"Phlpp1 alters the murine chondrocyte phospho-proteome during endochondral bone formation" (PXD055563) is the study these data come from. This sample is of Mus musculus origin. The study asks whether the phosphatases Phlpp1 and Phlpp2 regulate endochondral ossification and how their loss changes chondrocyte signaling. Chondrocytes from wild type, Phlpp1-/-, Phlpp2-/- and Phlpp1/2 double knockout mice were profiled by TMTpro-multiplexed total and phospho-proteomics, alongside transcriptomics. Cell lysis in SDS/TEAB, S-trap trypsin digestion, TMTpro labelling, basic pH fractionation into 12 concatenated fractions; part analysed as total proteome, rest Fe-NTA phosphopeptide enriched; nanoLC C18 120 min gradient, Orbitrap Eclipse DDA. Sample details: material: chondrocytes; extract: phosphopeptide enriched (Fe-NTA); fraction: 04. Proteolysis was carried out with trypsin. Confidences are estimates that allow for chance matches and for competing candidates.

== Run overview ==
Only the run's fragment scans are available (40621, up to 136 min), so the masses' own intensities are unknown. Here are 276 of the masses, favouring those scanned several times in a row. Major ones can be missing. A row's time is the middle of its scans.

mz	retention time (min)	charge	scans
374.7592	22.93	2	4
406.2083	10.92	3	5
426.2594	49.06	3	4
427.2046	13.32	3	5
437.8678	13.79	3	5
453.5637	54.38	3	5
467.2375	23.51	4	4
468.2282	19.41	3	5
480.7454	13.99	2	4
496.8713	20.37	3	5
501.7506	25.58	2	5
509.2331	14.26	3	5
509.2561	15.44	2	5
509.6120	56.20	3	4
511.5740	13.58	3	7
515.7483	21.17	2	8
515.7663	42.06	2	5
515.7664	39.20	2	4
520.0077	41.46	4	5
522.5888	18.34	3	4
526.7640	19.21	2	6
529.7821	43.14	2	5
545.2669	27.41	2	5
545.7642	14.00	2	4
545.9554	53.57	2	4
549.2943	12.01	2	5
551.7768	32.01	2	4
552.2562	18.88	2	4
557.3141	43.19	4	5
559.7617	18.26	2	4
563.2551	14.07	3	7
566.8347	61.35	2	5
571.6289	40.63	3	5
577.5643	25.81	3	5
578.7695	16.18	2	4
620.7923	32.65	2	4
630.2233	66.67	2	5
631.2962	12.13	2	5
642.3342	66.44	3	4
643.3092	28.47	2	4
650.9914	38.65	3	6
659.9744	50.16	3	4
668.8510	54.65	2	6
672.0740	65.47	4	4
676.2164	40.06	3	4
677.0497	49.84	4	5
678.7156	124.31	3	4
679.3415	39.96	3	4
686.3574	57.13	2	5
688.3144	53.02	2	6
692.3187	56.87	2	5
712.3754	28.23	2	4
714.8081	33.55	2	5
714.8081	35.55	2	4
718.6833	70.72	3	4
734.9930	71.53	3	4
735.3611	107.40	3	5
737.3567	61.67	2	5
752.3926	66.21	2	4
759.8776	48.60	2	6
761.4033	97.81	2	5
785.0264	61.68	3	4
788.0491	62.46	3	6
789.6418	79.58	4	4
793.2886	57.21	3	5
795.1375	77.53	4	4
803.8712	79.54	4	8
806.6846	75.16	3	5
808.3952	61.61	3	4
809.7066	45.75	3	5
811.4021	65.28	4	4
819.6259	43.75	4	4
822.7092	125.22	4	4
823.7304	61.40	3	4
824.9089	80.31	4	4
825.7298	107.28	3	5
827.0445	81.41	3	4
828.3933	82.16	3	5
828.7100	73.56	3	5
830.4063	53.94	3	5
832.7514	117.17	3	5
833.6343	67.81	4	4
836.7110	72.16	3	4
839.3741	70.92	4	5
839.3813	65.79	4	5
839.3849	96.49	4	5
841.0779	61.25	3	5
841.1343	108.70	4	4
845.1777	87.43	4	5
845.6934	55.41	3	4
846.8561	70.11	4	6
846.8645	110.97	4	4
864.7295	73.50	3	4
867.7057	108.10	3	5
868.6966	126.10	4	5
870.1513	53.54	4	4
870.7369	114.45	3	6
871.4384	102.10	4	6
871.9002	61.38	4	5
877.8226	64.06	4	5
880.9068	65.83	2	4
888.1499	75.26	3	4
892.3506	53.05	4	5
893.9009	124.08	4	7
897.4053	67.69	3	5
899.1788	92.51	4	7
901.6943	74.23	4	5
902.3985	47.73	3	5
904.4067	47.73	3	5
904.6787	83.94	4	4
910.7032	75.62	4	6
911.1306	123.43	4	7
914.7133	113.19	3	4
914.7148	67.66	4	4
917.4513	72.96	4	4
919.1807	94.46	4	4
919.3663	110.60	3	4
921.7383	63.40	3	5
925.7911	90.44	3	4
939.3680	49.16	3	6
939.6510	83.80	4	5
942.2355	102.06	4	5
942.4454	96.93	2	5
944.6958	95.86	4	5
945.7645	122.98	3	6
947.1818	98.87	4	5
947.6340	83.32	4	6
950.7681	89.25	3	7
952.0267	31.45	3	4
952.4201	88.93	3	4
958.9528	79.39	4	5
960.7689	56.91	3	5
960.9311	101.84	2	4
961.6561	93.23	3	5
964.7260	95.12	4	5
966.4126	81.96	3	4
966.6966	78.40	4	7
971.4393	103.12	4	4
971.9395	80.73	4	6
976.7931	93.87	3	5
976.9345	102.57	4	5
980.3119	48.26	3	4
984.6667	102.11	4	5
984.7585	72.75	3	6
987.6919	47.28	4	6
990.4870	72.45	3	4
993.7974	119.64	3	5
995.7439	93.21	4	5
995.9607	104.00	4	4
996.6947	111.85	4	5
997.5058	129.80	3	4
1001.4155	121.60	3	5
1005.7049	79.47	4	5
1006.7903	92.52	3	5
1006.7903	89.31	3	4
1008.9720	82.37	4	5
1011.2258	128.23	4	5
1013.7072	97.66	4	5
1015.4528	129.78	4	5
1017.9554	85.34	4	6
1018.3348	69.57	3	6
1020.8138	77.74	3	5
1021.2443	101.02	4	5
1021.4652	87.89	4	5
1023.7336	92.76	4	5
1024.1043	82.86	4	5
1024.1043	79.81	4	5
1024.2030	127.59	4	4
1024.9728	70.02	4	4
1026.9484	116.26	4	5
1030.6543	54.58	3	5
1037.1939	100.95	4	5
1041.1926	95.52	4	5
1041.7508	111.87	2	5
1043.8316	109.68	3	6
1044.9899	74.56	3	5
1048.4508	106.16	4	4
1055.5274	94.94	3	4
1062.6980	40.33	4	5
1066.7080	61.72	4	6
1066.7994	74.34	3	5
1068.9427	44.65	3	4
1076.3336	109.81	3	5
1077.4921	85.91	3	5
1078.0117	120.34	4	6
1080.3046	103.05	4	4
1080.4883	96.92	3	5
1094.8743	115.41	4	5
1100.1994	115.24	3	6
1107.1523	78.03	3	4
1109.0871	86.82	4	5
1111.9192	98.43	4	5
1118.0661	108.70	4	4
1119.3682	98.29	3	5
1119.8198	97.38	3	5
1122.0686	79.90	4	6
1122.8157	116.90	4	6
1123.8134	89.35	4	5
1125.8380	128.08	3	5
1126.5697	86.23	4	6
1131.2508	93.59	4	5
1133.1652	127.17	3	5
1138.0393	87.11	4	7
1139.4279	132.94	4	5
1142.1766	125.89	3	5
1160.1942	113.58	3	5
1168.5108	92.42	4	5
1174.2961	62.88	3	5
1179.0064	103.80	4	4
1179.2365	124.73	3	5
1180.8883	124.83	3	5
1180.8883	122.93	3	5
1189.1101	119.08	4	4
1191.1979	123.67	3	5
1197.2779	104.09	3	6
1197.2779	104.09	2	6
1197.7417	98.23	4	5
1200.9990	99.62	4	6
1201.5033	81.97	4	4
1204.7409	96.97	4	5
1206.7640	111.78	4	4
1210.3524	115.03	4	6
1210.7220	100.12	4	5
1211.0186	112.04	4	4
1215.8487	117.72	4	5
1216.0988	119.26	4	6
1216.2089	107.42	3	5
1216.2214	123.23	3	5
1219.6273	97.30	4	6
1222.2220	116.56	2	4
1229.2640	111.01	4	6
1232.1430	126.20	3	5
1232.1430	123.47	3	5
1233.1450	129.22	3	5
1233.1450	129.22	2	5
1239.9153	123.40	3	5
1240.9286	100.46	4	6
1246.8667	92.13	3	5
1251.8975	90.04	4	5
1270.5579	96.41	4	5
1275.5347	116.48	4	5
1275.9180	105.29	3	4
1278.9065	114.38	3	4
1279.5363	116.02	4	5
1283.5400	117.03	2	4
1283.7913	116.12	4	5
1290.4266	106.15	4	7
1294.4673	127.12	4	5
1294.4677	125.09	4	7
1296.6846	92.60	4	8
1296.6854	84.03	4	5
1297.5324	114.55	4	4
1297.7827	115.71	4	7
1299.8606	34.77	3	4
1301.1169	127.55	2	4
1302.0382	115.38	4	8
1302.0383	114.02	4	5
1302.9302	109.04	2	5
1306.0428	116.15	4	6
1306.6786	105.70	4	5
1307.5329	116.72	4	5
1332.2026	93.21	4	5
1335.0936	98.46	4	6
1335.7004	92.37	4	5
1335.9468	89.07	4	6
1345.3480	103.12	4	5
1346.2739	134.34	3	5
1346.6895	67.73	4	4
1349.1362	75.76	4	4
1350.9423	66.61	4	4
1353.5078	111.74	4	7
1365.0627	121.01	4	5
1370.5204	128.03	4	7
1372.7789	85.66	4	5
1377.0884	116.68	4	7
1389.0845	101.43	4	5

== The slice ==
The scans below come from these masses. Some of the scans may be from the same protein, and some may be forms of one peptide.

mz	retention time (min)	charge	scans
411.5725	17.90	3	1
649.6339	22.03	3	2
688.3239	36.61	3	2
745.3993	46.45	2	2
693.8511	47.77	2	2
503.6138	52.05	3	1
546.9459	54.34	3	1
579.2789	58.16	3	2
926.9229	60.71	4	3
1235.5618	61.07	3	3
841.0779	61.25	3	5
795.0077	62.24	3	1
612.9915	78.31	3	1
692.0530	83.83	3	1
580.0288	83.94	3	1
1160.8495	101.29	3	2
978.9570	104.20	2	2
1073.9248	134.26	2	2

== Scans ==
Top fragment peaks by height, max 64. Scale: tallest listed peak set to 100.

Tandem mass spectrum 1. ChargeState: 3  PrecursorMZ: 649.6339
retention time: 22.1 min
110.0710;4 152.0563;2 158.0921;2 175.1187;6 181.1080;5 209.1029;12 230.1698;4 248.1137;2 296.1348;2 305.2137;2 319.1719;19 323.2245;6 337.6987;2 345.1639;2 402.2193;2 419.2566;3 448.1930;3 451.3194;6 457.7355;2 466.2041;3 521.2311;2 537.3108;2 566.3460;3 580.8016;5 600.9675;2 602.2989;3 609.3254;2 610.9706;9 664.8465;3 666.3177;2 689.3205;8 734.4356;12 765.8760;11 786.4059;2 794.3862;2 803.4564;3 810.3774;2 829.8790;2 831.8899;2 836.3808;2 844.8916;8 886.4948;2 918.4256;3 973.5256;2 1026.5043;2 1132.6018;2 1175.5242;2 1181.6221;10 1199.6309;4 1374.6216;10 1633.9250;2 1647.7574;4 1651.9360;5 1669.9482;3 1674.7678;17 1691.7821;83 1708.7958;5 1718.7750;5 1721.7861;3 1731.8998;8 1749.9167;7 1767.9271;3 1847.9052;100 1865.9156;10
Peak annotations: 175.1187 y1 +R; 319.1719 y3 +GS; 521.2311 y5 +SD; 689.3205 y7 +PA; 345.1639 y7^2; 918.4256 y10 +AGT; 1175.5242 y12 +EQ; 666.3177 y13^2 +R; 158.0921 y1-17; 337.6987 b4-98^2; 402.2193 b5-98^2; 580.8016 b9-98^2; 664.8465 b11-98^2; 765.8760 b13-98^2; 794.3862 b14-98^2; 305.2137 intact tag
Top candidate: [TMTpro]-S[Phospho]GSREQAGTPASDGSR
Chance of being right: 60%
Other possibilities: [TMTpro]-SGS[Phospho]REQAGTPASDGSR (prob. 40%)
The fragments leave the site open.
From: Junction-mediating and -regulatory protein (Jmy, Q9QXM1)

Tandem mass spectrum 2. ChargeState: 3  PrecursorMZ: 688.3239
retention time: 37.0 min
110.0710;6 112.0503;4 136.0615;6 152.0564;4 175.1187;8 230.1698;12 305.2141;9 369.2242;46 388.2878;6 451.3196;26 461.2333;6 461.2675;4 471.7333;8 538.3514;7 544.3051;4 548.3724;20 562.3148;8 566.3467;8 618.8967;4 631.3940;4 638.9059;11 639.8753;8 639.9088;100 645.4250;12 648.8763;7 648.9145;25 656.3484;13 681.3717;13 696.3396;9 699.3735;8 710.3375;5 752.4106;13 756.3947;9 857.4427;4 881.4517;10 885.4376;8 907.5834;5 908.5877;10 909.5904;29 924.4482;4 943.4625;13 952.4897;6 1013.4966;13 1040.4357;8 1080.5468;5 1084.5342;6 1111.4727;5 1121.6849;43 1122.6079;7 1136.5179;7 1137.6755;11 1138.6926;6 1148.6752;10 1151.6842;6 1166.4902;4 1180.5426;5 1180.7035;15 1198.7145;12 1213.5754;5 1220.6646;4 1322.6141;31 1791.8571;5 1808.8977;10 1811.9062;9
Peak annotations: 451.3196 y1 +K[TMTpro]; 566.3467 y2 +D; 681.3717 y3 +D; 752.4106 y4 +A; 881.4517 y5 +E; 952.4897 y6 +A; 1080.5468 y8 +GA; 1040.4357 b7; 1111.4727 b8 +A; 461.2675 b2-98; 562.3148 b3-98; 699.3735 b4-98; 756.3947 b5-98; 885.4376 b6-98; 471.7333 b7-98^2; 1013.4966 b8-98; 1084.5342 b9-98; 1213.5754 b10-98; 110.0710 immonium H; 305.2141 intact tag
Top candidate: [TMTpro]-SS[Phospho]THGEGAAEADDK[TMTpro]
Chance of being right: 55%
Other possibilities: [TMTpro]-SST[Phospho]HGEGAAEADDK[TMTpro] (prob. 20%); [TMTpro]-S[Phospho]STHGEGAAEADDK[TMTpro] (prob. 20%)
The fragments leave the site open.
From: E3 ubiquitin-protein ligase UHRF1 (Uhrf1, Q8VDF2)

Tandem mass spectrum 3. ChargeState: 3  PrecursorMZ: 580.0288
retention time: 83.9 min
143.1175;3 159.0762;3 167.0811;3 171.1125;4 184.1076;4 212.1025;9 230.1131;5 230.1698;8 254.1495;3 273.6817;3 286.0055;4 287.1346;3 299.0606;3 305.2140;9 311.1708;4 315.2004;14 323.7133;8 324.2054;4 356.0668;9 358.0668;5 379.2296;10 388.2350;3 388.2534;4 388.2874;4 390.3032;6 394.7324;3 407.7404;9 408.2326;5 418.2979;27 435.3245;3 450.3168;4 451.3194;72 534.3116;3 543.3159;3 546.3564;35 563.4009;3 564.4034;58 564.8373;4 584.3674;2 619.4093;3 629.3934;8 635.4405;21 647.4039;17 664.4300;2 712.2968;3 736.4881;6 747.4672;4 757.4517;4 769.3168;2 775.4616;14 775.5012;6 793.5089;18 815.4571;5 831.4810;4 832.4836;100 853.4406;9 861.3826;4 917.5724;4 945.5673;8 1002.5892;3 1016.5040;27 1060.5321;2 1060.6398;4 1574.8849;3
Peak annotations: 451.3194 y1 +K[TMTpro]; 564.4034 y2 +L; 635.4405 y3 +A; 736.4881 y4 +T; 793.5089 y5 +G; 418.2979 b1 +[TMTpro]-L; 546.3564 b2 +Q; 647.4039 b3 +T; 775.4616 b4 +Q; 832.4836 b5 +G; 945.5673 b6 +L; 1002.5892 b7 +G; 775.5012 y5-18; 388.2534 y5-18^2; 629.3934 b3-18; 757.4517 b4-18; 815.4571 b5-17; 390.3032 a1; 619.4093 a3; 747.4672 a4; 917.5724 a6; 143.1175 internal-GL-28; 159.0762 internal-GT; 171.1125 internal-GL; 212.1025 internal-QT-18; 230.1131 internal-QT; 287.1346 internal-TQG; 305.2140 intact tag
Top candidate: [TMTpro]-LQTQGLGTALK[TMTpro]
Chance of being right: 99%
From: ERO1-like protein alpha (Ero1a, Q8R180) (or a close relative)

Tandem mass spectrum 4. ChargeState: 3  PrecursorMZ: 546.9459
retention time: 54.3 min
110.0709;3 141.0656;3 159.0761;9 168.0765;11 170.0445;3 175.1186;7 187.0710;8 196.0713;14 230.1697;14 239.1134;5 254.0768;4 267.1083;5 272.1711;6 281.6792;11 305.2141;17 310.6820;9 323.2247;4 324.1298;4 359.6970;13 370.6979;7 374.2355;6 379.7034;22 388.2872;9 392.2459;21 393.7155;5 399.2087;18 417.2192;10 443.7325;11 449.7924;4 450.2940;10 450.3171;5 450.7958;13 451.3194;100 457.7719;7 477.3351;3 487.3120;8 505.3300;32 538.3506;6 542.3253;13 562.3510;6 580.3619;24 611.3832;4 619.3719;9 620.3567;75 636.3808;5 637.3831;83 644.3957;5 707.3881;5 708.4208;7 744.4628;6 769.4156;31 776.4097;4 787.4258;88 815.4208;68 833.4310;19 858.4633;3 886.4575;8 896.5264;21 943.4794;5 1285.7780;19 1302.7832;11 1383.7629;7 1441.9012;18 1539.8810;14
Peak annotations: 451.3194 y1 +K[TMTpro]; 580.3619 y2 +E; 637.3831 y3 +G; 708.4208 y4 +A; 392.2459 b1 +[TMTpro]-S; 505.3300 b2 +L; 620.3567 b3 +D; 707.3881 b4 +S; 562.3510 y2-18; 281.6792 y2-18^2; 619.3719 y3-18; 310.6820 y3-17^2; 776.4097 b5-98; 833.4310 b6-98; 477.3351 a2; 159.0761 internal-GE-28; 187.0710 internal-GE; 305.2141 intact tag
Top candidate: [TMTpro]-SLDSS[Phospho]GAGEK[TMTpro]
Chance of being right: 98%
From: Bcl-2-like protein 13 (Bcl2l13, P59017)

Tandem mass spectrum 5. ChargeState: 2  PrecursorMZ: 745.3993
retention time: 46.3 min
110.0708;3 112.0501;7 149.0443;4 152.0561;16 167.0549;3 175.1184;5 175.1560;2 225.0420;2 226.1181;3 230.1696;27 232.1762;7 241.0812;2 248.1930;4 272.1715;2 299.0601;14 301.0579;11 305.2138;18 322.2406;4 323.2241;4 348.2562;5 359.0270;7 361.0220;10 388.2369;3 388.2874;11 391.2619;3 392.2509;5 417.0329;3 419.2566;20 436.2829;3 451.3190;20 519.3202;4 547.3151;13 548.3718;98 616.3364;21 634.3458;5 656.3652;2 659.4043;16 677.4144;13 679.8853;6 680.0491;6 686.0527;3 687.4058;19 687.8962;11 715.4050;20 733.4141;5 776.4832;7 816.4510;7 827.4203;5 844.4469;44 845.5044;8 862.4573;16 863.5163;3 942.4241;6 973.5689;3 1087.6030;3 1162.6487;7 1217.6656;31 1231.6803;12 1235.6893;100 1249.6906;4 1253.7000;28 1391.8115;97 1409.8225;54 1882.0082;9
Peak annotations: 451.3190 y1 +K[TMTpro]; 548.3718 y2 +P; 677.4144 y3 +E; 776.4832 y4 +V; 419.2566 b1 +[TMTpro]-N; 547.3151 b2 +Q; 942.4241 b5 +S[Phospho]VE; 659.4043 y3-18; 845.5044 y5-98; 973.5689 y6-98; 616.3364 b3-98; 715.4050 b4-98; 844.4469 b5-98; 391.2619 a1; 519.3202 a2; 305.2138 intact tag
Top candidate: [TMTpro]-NQS[Phospho]VEPK[TMTpro]
Chance of being right: 99%
From: Zinc finger MYND domain-containing protein 11 (Zmynd11, D3YY86)

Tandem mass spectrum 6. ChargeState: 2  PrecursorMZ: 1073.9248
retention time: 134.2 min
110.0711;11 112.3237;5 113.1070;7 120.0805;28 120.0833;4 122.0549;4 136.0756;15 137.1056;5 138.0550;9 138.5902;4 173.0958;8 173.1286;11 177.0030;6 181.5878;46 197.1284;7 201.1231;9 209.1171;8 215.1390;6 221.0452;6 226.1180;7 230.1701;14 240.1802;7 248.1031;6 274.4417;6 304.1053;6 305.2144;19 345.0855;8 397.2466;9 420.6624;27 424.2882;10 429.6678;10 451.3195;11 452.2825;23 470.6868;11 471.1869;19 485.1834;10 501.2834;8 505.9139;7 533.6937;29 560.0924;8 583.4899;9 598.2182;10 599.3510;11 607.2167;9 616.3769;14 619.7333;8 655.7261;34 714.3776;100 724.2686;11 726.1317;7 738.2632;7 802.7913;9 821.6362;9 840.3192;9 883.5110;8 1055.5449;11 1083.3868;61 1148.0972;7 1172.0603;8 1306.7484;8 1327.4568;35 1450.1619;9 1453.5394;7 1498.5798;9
Peak annotations: none made
Top candidate: unassigned

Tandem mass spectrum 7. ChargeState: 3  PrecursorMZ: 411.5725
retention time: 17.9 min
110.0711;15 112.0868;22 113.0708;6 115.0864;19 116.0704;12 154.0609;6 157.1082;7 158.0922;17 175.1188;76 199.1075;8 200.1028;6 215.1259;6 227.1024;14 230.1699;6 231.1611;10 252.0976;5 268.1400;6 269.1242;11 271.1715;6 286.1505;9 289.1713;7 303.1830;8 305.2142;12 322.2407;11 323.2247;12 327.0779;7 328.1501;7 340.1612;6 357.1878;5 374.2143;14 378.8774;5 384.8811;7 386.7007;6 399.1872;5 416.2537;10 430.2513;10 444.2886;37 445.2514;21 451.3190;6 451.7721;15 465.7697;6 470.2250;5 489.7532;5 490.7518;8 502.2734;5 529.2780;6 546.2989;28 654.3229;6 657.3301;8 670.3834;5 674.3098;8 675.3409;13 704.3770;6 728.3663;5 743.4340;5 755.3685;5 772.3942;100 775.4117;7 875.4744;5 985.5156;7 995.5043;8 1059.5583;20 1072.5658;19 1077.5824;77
Peak annotations: 175.1188 y1 +R; 374.2143 y3 +AQ; 445.2514 y4 +A; 546.2989 y5 +T; 675.3409 y6 +E; 772.3942 y7 +P; 386.7007 y7^2; 231.1611 b1^2 +[TMTpro]-R; 430.2513 b5^2; 465.7697 b6^2 +A; 157.1082 y1-18; 158.0922 y1-17; 286.1505 y2-17; 357.1878 y3-17; 529.2780 y5-17; 657.3301 y6-18; 755.3685 y7-17; 271.1715 b2-17^2; 670.3834 b3-17; 199.1075 internal-PE-28; 200.1028 internal-AQ; 227.1024 internal-PE; 328.1501 internal-PET; 399.1872 internal-PETA; 470.2250 internal-PETAA; 112.0868 immonium R-17; 305.2142 intact tag
Top candidate: [TMTpro]-RPETAAQR
Chance of being right: 99%
From: ERO1-like protein alpha (Ero1a, Q8R180)

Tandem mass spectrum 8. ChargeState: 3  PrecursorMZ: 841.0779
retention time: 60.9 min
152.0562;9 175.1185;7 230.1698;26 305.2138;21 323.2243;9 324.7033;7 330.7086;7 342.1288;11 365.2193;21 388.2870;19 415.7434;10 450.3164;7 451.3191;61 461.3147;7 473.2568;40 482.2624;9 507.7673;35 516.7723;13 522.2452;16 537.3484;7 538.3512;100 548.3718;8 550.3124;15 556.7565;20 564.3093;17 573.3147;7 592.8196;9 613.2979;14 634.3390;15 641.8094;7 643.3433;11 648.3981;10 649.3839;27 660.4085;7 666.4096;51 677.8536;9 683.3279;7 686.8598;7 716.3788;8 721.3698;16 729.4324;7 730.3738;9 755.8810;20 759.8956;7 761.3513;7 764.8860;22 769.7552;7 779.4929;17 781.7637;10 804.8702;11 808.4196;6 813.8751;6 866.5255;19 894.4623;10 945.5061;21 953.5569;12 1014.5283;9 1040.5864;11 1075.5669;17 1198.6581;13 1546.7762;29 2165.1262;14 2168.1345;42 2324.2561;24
Peak annotations: 451.3191 y1 +K[TMTpro]; 538.3512 y2 +S; 666.4096 y3 +Q; 779.4929 y4 +L; 866.5255 y5 +S; 953.5569 y6 +S; 1040.5864 y7 +S; 1198.6581 y9 +GT; 461.3147 b1 +[TMTpro]-R; 660.4085 b3 +AQ; 330.7086 b3^2; 522.2452 b6^2 +S[Phospho]TD; 648.3981 y3-18; 649.3839 y3-17; 324.7033 y3-18^2; 729.4324 b4-98; 365.2193 b4-98^2; 415.7434 b5-98^2; 945.5061 b6-98; 473.2568 b6-98^2; 556.7565 b7-98^2; 613.2979 b8-98^2; 641.8094 b9-98^2; 808.4196 precursor-98^3; 305.2138 intact tag
Top candidate: [TMTpro]-RAQS[Phospho]TDS[Phospho]LGTSSSLQSK[TMTpro]
Chance of being right: 98%
From: Rab GTPase-binding effector protein 1 (Rabep1, O35551)

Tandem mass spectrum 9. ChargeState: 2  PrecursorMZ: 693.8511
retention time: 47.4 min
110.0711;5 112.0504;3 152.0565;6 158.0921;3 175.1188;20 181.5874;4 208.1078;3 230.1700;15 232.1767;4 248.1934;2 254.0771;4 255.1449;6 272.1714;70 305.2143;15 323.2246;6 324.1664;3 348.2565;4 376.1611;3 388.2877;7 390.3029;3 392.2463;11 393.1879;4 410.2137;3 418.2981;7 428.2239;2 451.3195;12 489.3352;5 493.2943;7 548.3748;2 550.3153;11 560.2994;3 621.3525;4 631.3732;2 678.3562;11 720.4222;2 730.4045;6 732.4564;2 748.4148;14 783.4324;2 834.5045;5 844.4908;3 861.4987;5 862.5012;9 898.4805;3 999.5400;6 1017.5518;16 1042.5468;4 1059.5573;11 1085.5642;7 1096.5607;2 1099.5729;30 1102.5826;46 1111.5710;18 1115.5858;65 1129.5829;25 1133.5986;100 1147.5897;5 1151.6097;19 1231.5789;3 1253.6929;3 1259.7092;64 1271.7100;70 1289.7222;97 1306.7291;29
Peak annotations: 175.1188 y1 +R; 272.1714 y2 +P; 392.2463 b1 +[TMTpro]-S; 493.2943 b2 +T; 550.3153 b3 +G; 748.4148 b5 +PT; 861.4987 b6 +L; 158.0921 y1-17; 255.1449 y2-17; 428.2239 y4-98; 730.4045 b5-18; 1017.5518 b8-98; 720.4222 a5; 305.2143 intact tag
Top candidate: [TMTpro]-STGPTLSS[Phospho]PR
Chance of being right: 90%
Other possibilities: [TMTpro]-STGPTLS[Phospho]SPR (prob. 5%)
The fragments leave the site open.
From: E3 ubiquitin-protein ligase UHRF1 (Uhrf1, Q8VDF2)

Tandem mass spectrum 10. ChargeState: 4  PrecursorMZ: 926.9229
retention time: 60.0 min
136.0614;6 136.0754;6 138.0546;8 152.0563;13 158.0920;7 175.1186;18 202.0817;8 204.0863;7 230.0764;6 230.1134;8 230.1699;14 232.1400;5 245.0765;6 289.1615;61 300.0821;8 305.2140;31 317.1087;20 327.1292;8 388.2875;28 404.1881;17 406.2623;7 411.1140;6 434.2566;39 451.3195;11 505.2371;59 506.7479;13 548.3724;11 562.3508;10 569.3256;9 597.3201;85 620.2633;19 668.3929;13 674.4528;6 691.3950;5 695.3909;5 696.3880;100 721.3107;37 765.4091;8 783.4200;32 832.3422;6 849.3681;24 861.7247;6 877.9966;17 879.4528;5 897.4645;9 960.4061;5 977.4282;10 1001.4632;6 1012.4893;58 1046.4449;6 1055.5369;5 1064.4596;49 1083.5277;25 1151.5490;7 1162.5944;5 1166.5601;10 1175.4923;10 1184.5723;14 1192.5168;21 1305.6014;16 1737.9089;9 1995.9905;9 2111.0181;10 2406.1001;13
Peak annotations: 175.1186 y1 +R; 232.1400 y2 +G; 289.1615 y3 +G; 404.1881 y4 +D; 505.2371 y5 +T; 620.2633 y6 +D; 721.3107 y7 +T; 849.3681 y8 +Q; 977.4282 y9 +Q; 1064.4596 y10 +S; 1192.5168 y11 +Q; 1305.6014 y12 +L; 1737.9089 y13 +K[TMTpro]; 1995.9905 y15 +EE; 2111.0181 y16 +D; 434.2566 b1 +[TMTpro]-E; 597.3201 b2 +Y; 696.3880 b3 +V; 783.4200 b4 +S; 897.4645 b5 +N; 1012.4893 b6 +D; 1083.5277 b7 +A; 1184.5723 b8 +T; 158.0920 y1-17; 832.3422 y8-17; 960.4061 y9-17; 1046.4449 y10-18; 1175.4923 y11-17; 765.4091 b4-18; 879.4528 b5-18; 1166.5601 b8-18; 1151.5490 b15-98^2; 406.2623 a1; 569.3256 a2; 668.3929 a3; 1055.5369 a7; 202.0817 internal-SN; 230.0764 internal-ND; 230.1134 internal-TQ; 245.0765 internal-DE; 317.1087 internal-SND; 562.3508 internal-EK[TMTpro]; 674.4528 internal-K[TMTpro]LQ; 691.3950 internal-EEK[TMTpro]; 136.0754 immonium Y; 305.2140 intact tag
Top candidate: [TMTpro]-EYVSNDATQS[Phospho]DDEEK[TMTpro]LQSQQTDTDGGR
Chance of being right: 98%
From: WD repeat-containing protein 44 (Wdr44, Q6NVE8)

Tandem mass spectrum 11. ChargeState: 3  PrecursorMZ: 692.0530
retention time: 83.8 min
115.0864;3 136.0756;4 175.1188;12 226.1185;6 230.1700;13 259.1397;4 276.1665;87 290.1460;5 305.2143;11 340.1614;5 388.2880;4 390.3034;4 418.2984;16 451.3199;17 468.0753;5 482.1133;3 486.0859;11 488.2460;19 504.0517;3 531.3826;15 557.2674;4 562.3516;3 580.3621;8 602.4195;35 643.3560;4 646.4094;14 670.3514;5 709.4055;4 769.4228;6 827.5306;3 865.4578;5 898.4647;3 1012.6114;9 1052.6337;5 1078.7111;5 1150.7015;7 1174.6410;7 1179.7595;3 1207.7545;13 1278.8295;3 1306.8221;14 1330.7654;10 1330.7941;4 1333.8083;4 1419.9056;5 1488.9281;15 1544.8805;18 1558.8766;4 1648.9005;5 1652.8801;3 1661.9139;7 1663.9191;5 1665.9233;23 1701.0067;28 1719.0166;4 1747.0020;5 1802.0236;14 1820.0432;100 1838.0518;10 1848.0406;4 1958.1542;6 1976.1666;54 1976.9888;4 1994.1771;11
Peak annotations: 175.1188 y1 +R; 276.1665 y2 +T; 488.2460 y4 +PD; 418.2984 b1 +[TMTpro]-L; 531.3826 b2 +I; 646.4094 b3 +D; 1078.7111 b4 +K[TMTpro]; 1207.7545 b5 +E; 1306.8221 b6 +V; 1419.9056 b7 +I; 259.1397 y2-17; 557.2674 y5-98; 670.3514 y6-98; 769.4228 y7-98; 898.4647 y8-98; 1330.7654 y9-98; 1558.8766 y11-98; 1488.9281 b8-98; 1701.0067 b10-98; 390.3034 a1; 1179.7595 a5; 1278.8295 a6; 562.3516 internal-K[TMTpro]E; 305.2143 intact tag
Top candidate: [TMTpro]-LIDK[TMTpro]EVIS[Phospho]PDTR
Chance of being right: 99%
From: NADH-cytochrome b5 reductase 3 (Cyb5r3, Q9DCN2)

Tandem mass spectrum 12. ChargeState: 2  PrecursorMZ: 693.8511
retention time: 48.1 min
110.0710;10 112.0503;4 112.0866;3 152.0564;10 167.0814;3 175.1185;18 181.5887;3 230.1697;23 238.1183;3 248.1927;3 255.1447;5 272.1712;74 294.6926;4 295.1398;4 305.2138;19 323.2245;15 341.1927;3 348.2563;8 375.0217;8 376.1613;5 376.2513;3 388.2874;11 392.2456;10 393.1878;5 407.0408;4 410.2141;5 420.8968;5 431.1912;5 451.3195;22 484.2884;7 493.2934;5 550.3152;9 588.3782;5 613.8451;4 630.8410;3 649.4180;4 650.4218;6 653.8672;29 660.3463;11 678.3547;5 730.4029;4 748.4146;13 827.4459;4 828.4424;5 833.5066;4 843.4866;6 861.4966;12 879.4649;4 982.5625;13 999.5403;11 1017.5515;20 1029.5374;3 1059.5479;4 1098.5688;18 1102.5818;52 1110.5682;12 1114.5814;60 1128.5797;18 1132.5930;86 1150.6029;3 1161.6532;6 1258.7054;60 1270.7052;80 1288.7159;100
The same precursor as scan 9. The peaks in common include that scan's b1, b2, b3, b5, b6, y1 and y2.
Peak annotations: 175.1185 y1 +R; 272.1712 y2 +P; 392.2456 b1 +[TMTpro]-S; 493.2934 b2 +T; 550.3152 b3 +G; 748.4146 b5 +PT; 861.4966 b6 +L; 255.1447 y2-17; 341.1927 y3-98; 730.4029 b5-18; 843.4866 b6-18; 1017.5515 b8-98; 833.5066 a6; 112.0866 immonium R-17; 305.2138 intact tag
Top candidate: [TMTpro]-STGPTLSS[Phospho]PR
Chance of being right: 98%
From: E3 ubiquitin-protein ligase UHRF1 (Uhrf1, Q8VDF2)

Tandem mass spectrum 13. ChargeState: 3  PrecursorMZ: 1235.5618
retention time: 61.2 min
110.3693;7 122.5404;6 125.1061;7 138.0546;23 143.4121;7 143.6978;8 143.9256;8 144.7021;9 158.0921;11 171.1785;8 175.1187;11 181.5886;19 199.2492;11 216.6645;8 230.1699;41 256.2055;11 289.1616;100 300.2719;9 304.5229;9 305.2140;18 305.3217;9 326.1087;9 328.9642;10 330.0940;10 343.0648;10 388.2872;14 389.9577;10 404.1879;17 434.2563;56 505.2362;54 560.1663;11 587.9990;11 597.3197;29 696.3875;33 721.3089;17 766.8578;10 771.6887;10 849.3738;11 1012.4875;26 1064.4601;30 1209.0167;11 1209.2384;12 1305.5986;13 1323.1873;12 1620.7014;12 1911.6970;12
Peak annotations: 175.1187 y1 +R; 289.1616 y3 +GG; 404.1879 y4 +D; 505.2362 y5 +T; 721.3089 y7 +TD; 849.3738 y8 +Q; 1064.4601 y10 +SQ; 1305.5986 y12 +LQ; 434.2563 b1 +[TMTpro]-E; 597.3197 b2 +Y; 696.3875 b3 +V; 1012.4875 b6 +SND; 158.0921 y1-17; 305.2140 intact tag
Top candidate: [TMTpro]-EYVSNDAT[Phospho]QSDDEEK[TMTpro]LQSQQTDTDGGR
Chance of being right: 45%
Other possibilities: [TMTpro]-EYVSNDATQS[Phospho]DDEEK[TMTpro]LQSQQTDTDGGR (prob. 40%); another sequence or form (prob. 15%)
The fragments leave the site open.
From: WD repeat-containing protein 44 (Wdr44, Q6NVE8)

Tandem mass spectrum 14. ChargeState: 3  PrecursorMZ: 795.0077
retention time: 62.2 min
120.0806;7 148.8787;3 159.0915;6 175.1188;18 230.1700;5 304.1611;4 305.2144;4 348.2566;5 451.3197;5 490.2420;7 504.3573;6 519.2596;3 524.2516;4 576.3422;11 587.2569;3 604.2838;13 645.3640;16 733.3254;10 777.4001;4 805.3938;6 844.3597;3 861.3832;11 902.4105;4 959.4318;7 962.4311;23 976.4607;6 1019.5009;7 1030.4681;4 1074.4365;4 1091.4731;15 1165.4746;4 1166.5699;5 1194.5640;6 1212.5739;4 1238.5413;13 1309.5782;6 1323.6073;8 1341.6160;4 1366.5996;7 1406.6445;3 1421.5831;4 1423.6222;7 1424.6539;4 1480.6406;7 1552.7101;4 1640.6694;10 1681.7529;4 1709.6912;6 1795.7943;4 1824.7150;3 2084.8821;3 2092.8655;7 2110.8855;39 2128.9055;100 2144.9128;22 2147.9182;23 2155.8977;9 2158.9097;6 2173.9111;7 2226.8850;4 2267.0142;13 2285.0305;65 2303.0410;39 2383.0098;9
Peak annotations: 175.1188 y1 +R; 304.1611 y2 +E; 490.2420 y3 +W; 604.2838 y4 +N; 733.3254 y5 +E; 861.3832 y6 +Q; 962.4311 y7 +T; 1091.4731 y8 +E; 1238.5413 y9 +F; 1309.5782 y10 +A; 1366.5996 y11 +G; 1423.6222 y12 +G; 1480.6406 y13 +G; 1640.6694 y14 +C[Carbamidomethyl]; 576.3422 b2 +[TMTpro]-RD; 1074.4365 b7; 1421.5831 b10 +AFE; 587.2569 y4-17; 844.3597 y6-17; 1709.6912 y15-98; 1824.7150 y16-98; 645.3640 b3-98; 805.3938 b4-98; 976.4607 b7-98; 524.2516 b8-98^2; 1194.5640 b9-98; 1323.6073 b10-98; 1424.6539 b11-98; 1552.7101 b12-98; 1681.7529 b13-98; 1795.7943 b14-98; 2383.0098 precursor; 120.0806 immonium F; 159.0915 immonium W; 305.2144 intact tag
Top candidate: [TMTpro]-RDS[Phospho]C[Carbamidomethyl]GGGAFETQENWER
Chance of being right: 99%
From: Sterol regulatory element-binding protein cleavage-activating protein (Scap, Q6GQT6)

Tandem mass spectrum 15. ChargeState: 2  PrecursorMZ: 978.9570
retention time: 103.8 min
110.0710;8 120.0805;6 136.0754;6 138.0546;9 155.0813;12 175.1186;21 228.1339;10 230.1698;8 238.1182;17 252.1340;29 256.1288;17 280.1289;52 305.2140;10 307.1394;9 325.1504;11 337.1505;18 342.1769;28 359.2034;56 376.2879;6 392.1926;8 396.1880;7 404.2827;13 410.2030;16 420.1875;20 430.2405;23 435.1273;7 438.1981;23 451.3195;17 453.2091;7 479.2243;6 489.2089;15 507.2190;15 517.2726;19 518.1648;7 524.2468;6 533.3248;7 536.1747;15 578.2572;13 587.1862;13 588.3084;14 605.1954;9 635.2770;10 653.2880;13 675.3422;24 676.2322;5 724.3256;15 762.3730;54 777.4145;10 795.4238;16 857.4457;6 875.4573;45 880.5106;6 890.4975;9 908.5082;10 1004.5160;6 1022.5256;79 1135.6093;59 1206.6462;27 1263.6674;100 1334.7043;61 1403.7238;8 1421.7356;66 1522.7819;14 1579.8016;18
Peak annotations: 175.1186 y1 +R; 359.2034 y3 +PS; 430.2405 y4 +A; 517.2726 y5 +S; 588.3084 y6 +A; 675.3422 y7 +S; 762.3730 y8 +S; 875.4573 y9 +L; 1022.5256 y10 +F; 1135.6093 y11 +L; 1206.6462 y12 +A; 1263.6674 y13 +G; 1334.7043 y14 +A; 1421.7356 y15 +S; 1522.7819 y16 +T; 1579.8016 y17 +G; 435.1273 b4; 536.1747 b5 +T; 342.1769 y3-17; 857.4457 y9-18; 1004.5160 y10-18; 1403.7238 y15-18; 280.1289 b3-98; 337.1505 b4-98; 438.1981 b5-98; 518.1648 b5-18; 605.1954 b6-18; 676.2322 b7-18; 653.2880 b8-98; 724.3256 b9-98; 155.0813 internal-PG; 238.1182 internal-PGT-18; 256.1288 internal-PGT; 120.0805 immonium F
Top candidate: [Acetyl]-GT[Phospho]PGTSAGALFLSSASAPSR
Chance of being right: 99%
From: Splicing factor ESS-2 homolog (Ess2, O70279)

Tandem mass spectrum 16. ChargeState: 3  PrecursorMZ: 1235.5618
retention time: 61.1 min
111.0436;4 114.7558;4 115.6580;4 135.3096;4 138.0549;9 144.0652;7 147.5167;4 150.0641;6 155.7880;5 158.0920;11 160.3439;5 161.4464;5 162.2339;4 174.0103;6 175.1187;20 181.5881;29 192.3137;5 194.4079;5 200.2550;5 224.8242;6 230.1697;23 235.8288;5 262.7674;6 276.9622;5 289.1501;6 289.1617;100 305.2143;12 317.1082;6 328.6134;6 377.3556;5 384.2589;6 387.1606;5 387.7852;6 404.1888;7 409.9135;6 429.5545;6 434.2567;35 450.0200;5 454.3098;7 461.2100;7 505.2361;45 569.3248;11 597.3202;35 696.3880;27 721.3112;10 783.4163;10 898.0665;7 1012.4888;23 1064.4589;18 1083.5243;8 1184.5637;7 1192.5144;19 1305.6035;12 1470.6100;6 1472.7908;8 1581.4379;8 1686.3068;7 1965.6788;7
Same neutral mass as scan 10, in a different charge state. Shared peaks include scan 10's y1, y3, y4, y5, y7, y10, y11 and y12.
Peak annotations: 175.1187 y1 +R; 289.1617 y3 +GG; 404.1888 y4 +D; 505.2361 y5 +T; 721.3112 y7 +TD; 1064.4589 y10 +SQQ; 1192.5144 y11 +Q; 1305.6035 y12 +L; 434.2567 b1 +[TMTpro]-E; 597.3202 b2 +Y; 696.3880 b3 +V; 783.4163 b4 +S; 1012.4888 b6 +ND; 1083.5243 b7 +A; 1184.5637 b8 +T; 158.0920 y1-17; 387.1606 y4-17; 569.3248 a2; 317.1082 internal-SND; 305.2143 intact tag
Top candidate: [TMTpro]-EYVSNDATQS[Phospho]DDEEK[TMTpro]LQSQQTDTDGGR
Chance of being right: 90%
Other possibilities: [TMTpro]-EYVSNDAT[Phospho]QSDDEEK[TMTpro]LQSQQTDTDGGR (prob. 10%)
The fragments leave the site open.
From: WD repeat-containing protein 44 (Wdr44, Q6NVE8)

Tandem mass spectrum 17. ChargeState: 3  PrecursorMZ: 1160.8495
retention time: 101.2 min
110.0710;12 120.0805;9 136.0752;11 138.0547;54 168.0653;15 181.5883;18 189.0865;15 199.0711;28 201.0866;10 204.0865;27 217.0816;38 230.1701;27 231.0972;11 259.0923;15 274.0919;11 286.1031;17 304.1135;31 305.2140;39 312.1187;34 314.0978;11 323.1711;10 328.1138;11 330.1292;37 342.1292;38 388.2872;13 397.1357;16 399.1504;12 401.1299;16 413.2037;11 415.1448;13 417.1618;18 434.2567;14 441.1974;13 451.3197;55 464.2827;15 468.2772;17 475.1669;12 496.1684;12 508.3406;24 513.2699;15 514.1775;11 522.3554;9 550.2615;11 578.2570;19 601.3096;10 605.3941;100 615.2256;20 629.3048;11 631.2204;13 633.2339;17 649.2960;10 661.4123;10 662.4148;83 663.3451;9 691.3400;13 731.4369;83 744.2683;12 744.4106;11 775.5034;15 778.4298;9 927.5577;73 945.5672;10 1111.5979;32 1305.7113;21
Peak annotations: 451.3197 y1 +K[TMTpro]; 508.3406 y2 +G; 605.3941 y3 +P; 513.2699 y7^2; 201.0866 b2 +[Acetyl]-AS; 330.1292 b3 +E; 417.1618 b4 +S; 633.2339 b6 +DT; 731.4369 y5-98; 927.5577 y7-98; 464.2827 y7-98^2; 1305.7113 y11-98; 778.4298 y13-98^2; 312.1187 b3-18; 399.1504 b4-18; 514.1775 b5-18; 615.2256 b6-18; 744.2683 b7-18; 189.0865 internal-SE-28; 199.0711 internal-SE-18; 217.0816 internal-SE; 231.0972 internal-TE; 259.0923 internal-EE; 286.1031 internal-SES-18; 304.1135 internal-SES; 342.1292 internal-PED; 441.1974 internal-PEDV; 475.1669 internal-DTEE; 578.2570 internal-PEDVH; 691.3400 internal-PEDVHL; 110.0710 immonium H; 120.0805 immonium F; 136.0752 immonium Y; 305.2140 intact tag
Top candidate: [Acetyl]-ASESDTEEFYDAPEDVHLGTGYPVGS[Phospho]PGK[TMTpro]
Chance of being right: 90%
From: WD repeat-containing protein 44 (Wdr44, Q6NVE8)

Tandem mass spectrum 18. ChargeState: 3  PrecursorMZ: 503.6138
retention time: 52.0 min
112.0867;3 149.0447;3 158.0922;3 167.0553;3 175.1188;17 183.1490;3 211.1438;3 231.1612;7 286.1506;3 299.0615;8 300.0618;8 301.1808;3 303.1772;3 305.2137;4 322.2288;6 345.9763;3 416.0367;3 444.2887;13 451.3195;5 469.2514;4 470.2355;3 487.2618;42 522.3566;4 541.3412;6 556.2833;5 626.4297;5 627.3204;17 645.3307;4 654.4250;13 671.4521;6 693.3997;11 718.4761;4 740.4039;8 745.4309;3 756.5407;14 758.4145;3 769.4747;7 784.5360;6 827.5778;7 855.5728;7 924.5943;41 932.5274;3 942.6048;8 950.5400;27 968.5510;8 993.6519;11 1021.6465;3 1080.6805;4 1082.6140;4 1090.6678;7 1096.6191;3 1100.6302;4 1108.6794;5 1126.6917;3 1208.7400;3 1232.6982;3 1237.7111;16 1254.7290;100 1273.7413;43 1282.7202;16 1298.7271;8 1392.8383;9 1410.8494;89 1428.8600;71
Peak annotations: 175.1188 y1 +R; 303.1772 y2 +Q; 487.2618 y4 +PS; 231.1612 b1^2 +[TMTpro]-R; 671.4521 b3 +PL; 784.5360 b4 +I; 855.5728 b5 +A; 158.0922 y1-17; 286.1506 y2-17; 469.2514 y4-18; 470.2355 y4-17; 556.2833 y5-98; 627.3204 y6-98; 740.4039 y7-98; 950.5400 y9-98; 541.3412 b2-17; 654.4250 b3-17; 924.5943 b6-98; 1021.6465 b7-98; 1108.6794 b8-98; 756.5407 a4; 827.5778 a5; 112.0867 immonium R-17; 305.2137 intact tag
Top candidate: [TMTpro]-RPLIAS[Phospho]PSQR
Chance of being right: 99%
From: a variant or close relative of E3 ubiquitin-protein ligase UHRF1 (Uhrf1, Q8VDF2)

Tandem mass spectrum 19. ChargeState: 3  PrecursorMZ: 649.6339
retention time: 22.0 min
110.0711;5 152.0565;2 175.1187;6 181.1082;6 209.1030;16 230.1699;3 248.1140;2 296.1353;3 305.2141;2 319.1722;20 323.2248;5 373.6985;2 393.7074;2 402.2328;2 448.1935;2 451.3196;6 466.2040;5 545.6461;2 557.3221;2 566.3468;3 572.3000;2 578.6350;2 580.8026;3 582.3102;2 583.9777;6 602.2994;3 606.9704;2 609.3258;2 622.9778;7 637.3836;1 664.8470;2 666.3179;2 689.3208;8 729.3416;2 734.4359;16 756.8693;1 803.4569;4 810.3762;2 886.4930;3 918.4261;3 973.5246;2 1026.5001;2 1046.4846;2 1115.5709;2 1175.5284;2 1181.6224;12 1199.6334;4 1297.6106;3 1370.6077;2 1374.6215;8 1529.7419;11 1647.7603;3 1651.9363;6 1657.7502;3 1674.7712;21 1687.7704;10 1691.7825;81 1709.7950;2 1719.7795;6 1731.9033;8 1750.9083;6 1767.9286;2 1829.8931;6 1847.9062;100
Peak annotations: 175.1187 y1 +R; 319.1722 y3 +GS; 689.3208 y7; 918.4261 y10 +AGT; 1046.4846 y11 +Q; 1175.5284 y12 +E; 666.3179 y13^2 +R; 729.3416 y15-98^2; 580.8026 b9-98^2; 664.8470 b11-98^2; 305.2141 intact tag
Top candidate: [TMTpro]-SGS[Phospho]REQAGTPASDGSR
Chance of being right: 75%
Other possibilities: [TMTpro]-S[Phospho]GSREQAGTPASDGSR (prob. 15%)
The fragments leave the site open.
From: Junction-mediating and -regulatory protein (Jmy, Q9QXM1)

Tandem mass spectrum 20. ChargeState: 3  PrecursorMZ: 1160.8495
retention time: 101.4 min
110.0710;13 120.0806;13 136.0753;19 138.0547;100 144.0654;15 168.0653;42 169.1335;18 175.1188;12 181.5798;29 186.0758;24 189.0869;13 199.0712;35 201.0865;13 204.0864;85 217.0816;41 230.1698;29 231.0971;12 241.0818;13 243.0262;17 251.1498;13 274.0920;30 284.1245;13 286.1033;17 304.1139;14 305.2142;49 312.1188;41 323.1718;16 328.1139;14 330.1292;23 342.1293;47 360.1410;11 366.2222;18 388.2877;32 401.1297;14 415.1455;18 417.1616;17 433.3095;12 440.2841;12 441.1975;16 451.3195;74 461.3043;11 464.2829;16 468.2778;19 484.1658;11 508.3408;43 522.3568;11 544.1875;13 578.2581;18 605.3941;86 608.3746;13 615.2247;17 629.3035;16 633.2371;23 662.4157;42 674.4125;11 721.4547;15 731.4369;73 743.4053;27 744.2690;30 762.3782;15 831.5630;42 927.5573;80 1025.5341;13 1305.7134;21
Same precursor as scan 17 and at about the same time. Shared peaks include scan 17's b2, b3, b4, b6, y1, y2 and y3.
Peak annotations: 451.3195 y1 +K[TMTpro]; 508.3408 y2 +G; 605.3941 y3 +P; 1025.5341 y7; 201.0865 b2 +[Acetyl]-AS; 330.1292 b3 +E; 417.1616 b4 +S; 633.2371 b6 +DT; 433.3095 y1-18; 674.4125 y4-98; 731.4369 y5-98; 366.2222 y5-98^2; 927.5573 y7-98; 464.2829 y7-98^2; 1305.7134 y11-98; 312.1188 b3-18; 615.2247 b6-18; 744.2690 b7-18; 284.1245 internal-DAP; 286.1033 internal-SES-18; 304.1139 internal-SES; 342.1293 internal-PED; 360.1410 internal-TEE; 441.1975 internal-PEDV; 578.2581 internal-PEDVH; 110.0710 immonium H; 120.0806 immonium F; 136.0753 immonium Y; 305.2142 intact tag
Top candidate: [Acetyl]-ASESDTEEFYDAPEDVHLGTGYPVGS[Phospho]PGK[TMTpro]
Chance of being right: 90%
From: WD repeat-containing protein 44 (Wdr44, Q6NVE8)

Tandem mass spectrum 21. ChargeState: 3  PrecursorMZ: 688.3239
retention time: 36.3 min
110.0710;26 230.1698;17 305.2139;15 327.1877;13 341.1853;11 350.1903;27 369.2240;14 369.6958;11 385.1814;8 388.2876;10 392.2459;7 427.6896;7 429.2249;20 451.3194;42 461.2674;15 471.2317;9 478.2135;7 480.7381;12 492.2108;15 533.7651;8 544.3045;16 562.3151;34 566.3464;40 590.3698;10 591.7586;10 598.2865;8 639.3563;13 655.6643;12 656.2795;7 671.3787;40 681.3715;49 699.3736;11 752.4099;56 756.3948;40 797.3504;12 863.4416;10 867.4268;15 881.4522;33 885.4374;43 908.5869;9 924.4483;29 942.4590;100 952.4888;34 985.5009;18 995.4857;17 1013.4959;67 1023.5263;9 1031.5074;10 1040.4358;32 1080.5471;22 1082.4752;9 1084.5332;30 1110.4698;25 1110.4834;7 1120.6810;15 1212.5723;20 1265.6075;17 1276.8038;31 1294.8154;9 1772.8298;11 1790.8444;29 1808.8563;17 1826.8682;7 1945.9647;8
Peak annotations: 451.3194 y1 +K[TMTpro]; 566.3464 y2 +D; 681.3715 y3 +D; 752.4099 y4 +A; 881.4522 y5 +E; 952.4888 y6 +A; 1023.5263 y7 +A; 1080.5471 y8 +G; 392.2459 b1 +[TMTpro]-S; 797.3504 b4 +S[Phospho]TH; 427.6896 b5^2 +G; 492.2108 b6^2 +E; 1040.4358 b7 +G; 591.7586 b9^2 +AA; 656.2795 b10^2 +E; 863.4416 y5-18; 461.2674 b2-98; 562.3151 b3-98; 699.3736 b4-98; 350.1903 b4-98^2; 756.3948 b5-98; 885.4374 b6-98; 942.4590 b7-98; 1013.4959 b8-98; 1084.5332 b9-98; 655.6643 precursor-98^3; 110.0710 immonium H; 305.2139 intact tag
Top candidate: [TMTpro]-SS[Phospho]THGEGAAEADDK[TMTpro]
Chance of being right: 85%
Other possibilities: [TMTpro]-SST[Phospho]HGEGAAEADDK[TMTpro] (prob. 15%)
The fragments leave the site open.
From: E3 ubiquitin-protein ligase UHRF1 (Uhrf1, Q8VDF2)

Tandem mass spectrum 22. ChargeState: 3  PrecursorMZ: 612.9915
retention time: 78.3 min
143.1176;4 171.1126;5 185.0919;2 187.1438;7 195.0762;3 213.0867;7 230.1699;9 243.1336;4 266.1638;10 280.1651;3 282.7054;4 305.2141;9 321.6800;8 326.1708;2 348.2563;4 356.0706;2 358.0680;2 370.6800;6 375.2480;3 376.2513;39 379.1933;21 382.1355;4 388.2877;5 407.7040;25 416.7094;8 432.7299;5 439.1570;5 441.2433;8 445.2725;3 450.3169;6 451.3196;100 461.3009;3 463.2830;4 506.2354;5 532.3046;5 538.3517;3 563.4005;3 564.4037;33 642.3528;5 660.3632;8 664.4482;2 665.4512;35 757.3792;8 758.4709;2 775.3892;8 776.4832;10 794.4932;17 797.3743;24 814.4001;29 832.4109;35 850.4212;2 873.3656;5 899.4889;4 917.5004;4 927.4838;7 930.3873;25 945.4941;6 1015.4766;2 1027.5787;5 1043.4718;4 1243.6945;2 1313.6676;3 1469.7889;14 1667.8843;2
Peak annotations: 451.3196 y1 +K[TMTpro]; 564.4037 y2 +L; 282.7054 y2^2; 665.4512 y3 +T; 794.4932 y4 +E; 376.2513 b1 +[TMTpro]-A; 463.2830 b2 +S; 873.3656 b5 +S[Phospho]QD; 930.3873 b6 +G; 1043.4718 b7 +L; 776.4832 y4-18; 445.2725 b2-18; 532.3046 b3-98; 660.3632 b4-98; 775.3892 b5-98; 832.4109 b6-98; 945.4941 b7-98; 348.2563 a1; 1015.4766 a7; 143.1176 internal-GL-28; 171.1126 internal-GL; 243.1336 internal-LE; 305.2141 intact tag
Top candidate: [TMTpro]-ASS[Phospho]QDGLETLK[TMTpro]
Chance of being right: 98%
From: Nuclear protein MDM1 (Mdm1, Q9D067)

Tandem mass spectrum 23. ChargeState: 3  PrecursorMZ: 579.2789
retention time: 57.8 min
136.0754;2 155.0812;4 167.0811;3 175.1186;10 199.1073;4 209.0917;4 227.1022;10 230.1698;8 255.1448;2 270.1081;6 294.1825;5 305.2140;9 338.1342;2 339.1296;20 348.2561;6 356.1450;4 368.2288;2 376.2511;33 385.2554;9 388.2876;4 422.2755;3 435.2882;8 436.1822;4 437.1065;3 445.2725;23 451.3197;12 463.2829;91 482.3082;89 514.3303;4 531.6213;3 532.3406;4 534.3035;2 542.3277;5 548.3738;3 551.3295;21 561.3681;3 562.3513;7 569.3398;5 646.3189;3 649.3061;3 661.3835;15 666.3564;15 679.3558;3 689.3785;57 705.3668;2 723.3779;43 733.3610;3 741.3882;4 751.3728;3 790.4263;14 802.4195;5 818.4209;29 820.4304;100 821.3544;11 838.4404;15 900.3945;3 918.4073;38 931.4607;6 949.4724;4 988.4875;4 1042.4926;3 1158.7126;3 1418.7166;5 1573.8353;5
Peak annotations: 175.1186 y1 +R; 385.2554 y3 +PL; 482.3082 y4 +P; 649.3061 y5 +S[Phospho]; 821.3544 y7 +GD; 918.4073 y8 +P; 376.2511 b1 +[TMTpro]-A; 463.2829 b2 +S; 689.3785 b4 +PE; 818.4209 b5 +E; 368.2288 y3-17; 551.3295 y5-98; 666.3564 y6-98; 723.3779 y7-98; 820.4304 y8-98; 900.3945 y8-18; 949.4724 y9-98; 445.2725 b2-18; 542.3277 b3-18; 348.2561 a1; 435.2882 a2; 532.3406 a3; 661.3835 a4; 790.4263 a5; 155.0812 internal-PG; 199.1073 internal-PE-28; 209.0917 internal-PE-18; 227.1022 internal-PE; 270.1081 internal-PGD; 338.1342 internal-PEE-18; 356.1450 internal-PEE; 437.1065 internal-PGDS[Phospho]; 305.2140 intact tag
Top candidate: [TMTpro]-ASPEEPGDS[Phospho]PPLR
Chance of being right: 99%
From: Sterol regulatory element-binding protein cleavage-activating protein (Scap, Q6GQT6)

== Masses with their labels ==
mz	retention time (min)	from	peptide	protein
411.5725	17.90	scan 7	[TMTpro]-RPETAAQR	Ero1a
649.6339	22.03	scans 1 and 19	[TMTpro]-SGS[Phospho]REQAGTPASDGSR (site uncertain)	Jmy
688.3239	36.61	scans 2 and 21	[TMTpro]-SS[Phospho]THGEGAAEADDK[TMTpro] (site uncertain)	Uhrf1
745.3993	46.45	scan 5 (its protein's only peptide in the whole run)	[TMTpro]-NQS[Phospho]VEPK[TMTpro]	Zmynd11 (rests on one peptide)
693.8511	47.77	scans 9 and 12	[TMTpro]-STGPTLSS[Phospho]PR	Uhrf1
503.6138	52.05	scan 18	[TMTpro]-RPLIAS[Phospho]PSQR	a variant or close relative of Uhrf1
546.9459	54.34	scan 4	[TMTpro]-SLDSS[Phospho]GAGEK[TMTpro]	Bcl2l13
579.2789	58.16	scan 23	[TMTpro]-ASPEEPGDS[Phospho]PPLR	Scap
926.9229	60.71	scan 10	[TMTpro]-EYVSNDATQS[Phospho]DDEEK[TMTpro]LQSQQTDTDGGR	Wdr44
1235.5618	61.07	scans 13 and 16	[TMTpro]-EYVSNDATQS[Phospho]DDEEK[TMTpro]LQSQQTDTDGGR (site uncertain)	Wdr44
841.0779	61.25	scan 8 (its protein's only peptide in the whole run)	[TMTpro]-RAQS[Phospho]TDS[Phospho]LGTSSSLQSK[TMTpro]	Rabep1 (rests on one peptide)
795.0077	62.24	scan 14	[TMTpro]-RDS[Phospho]C[Carbamidomethyl]GGGAFETQENWER	Scap
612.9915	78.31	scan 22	[TMTpro]-ASS[Phospho]QDGLETLK[TMTpro]	Mdm1
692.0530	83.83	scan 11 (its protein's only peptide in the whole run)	[TMTpro]-LIDK[TMTpro]EVIS[Phospho]PDTR	Cyb5r3 (rests on one peptide)
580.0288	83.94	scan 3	[TMTpro]-LQTQGLGTALK[TMTpro]	Ero1a (or a close relative)
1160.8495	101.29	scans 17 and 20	[Acetyl]-ASESDTEEFYDAPEDVHLGTGYPVGS[Phospho]PGK[TMTpro]	Wdr44
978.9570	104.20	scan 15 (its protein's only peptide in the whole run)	[Acetyl]-GT[Phospho]PGTSAGALFLSSASAPSR	Ess2 (rests on one peptide)
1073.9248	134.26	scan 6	no label	-

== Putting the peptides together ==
- Scans 2, 9, 12, 18 and 21: 3 peptides of E3 ubiquitin-protein ligase UHRF1 (Uhrf1, Q8VDF2) or of its close relatives.
- Scans 3 and 7: 2 peptides of ERO1-like protein alpha (Ero1a, Q8R180). These scans cover residues 27-34 and 399-409 of its 464 residues. 1 of the peptides could also come from a close relative.
- Scans 10, 13, 16, 17 and 20: 2 peptides of WD repeat-containing protein 44 (Wdr44, Q6NVE8). These scans cover residues 2-30 and 396-422 of its 915 residues.
- Scans 14 and 23: 2 peptides of Sterol regulatory element-binding protein cleavage-activating protein (Scap, Q6GQT6). These scans cover residues 819-835 and 842-854 of its 1276 residues.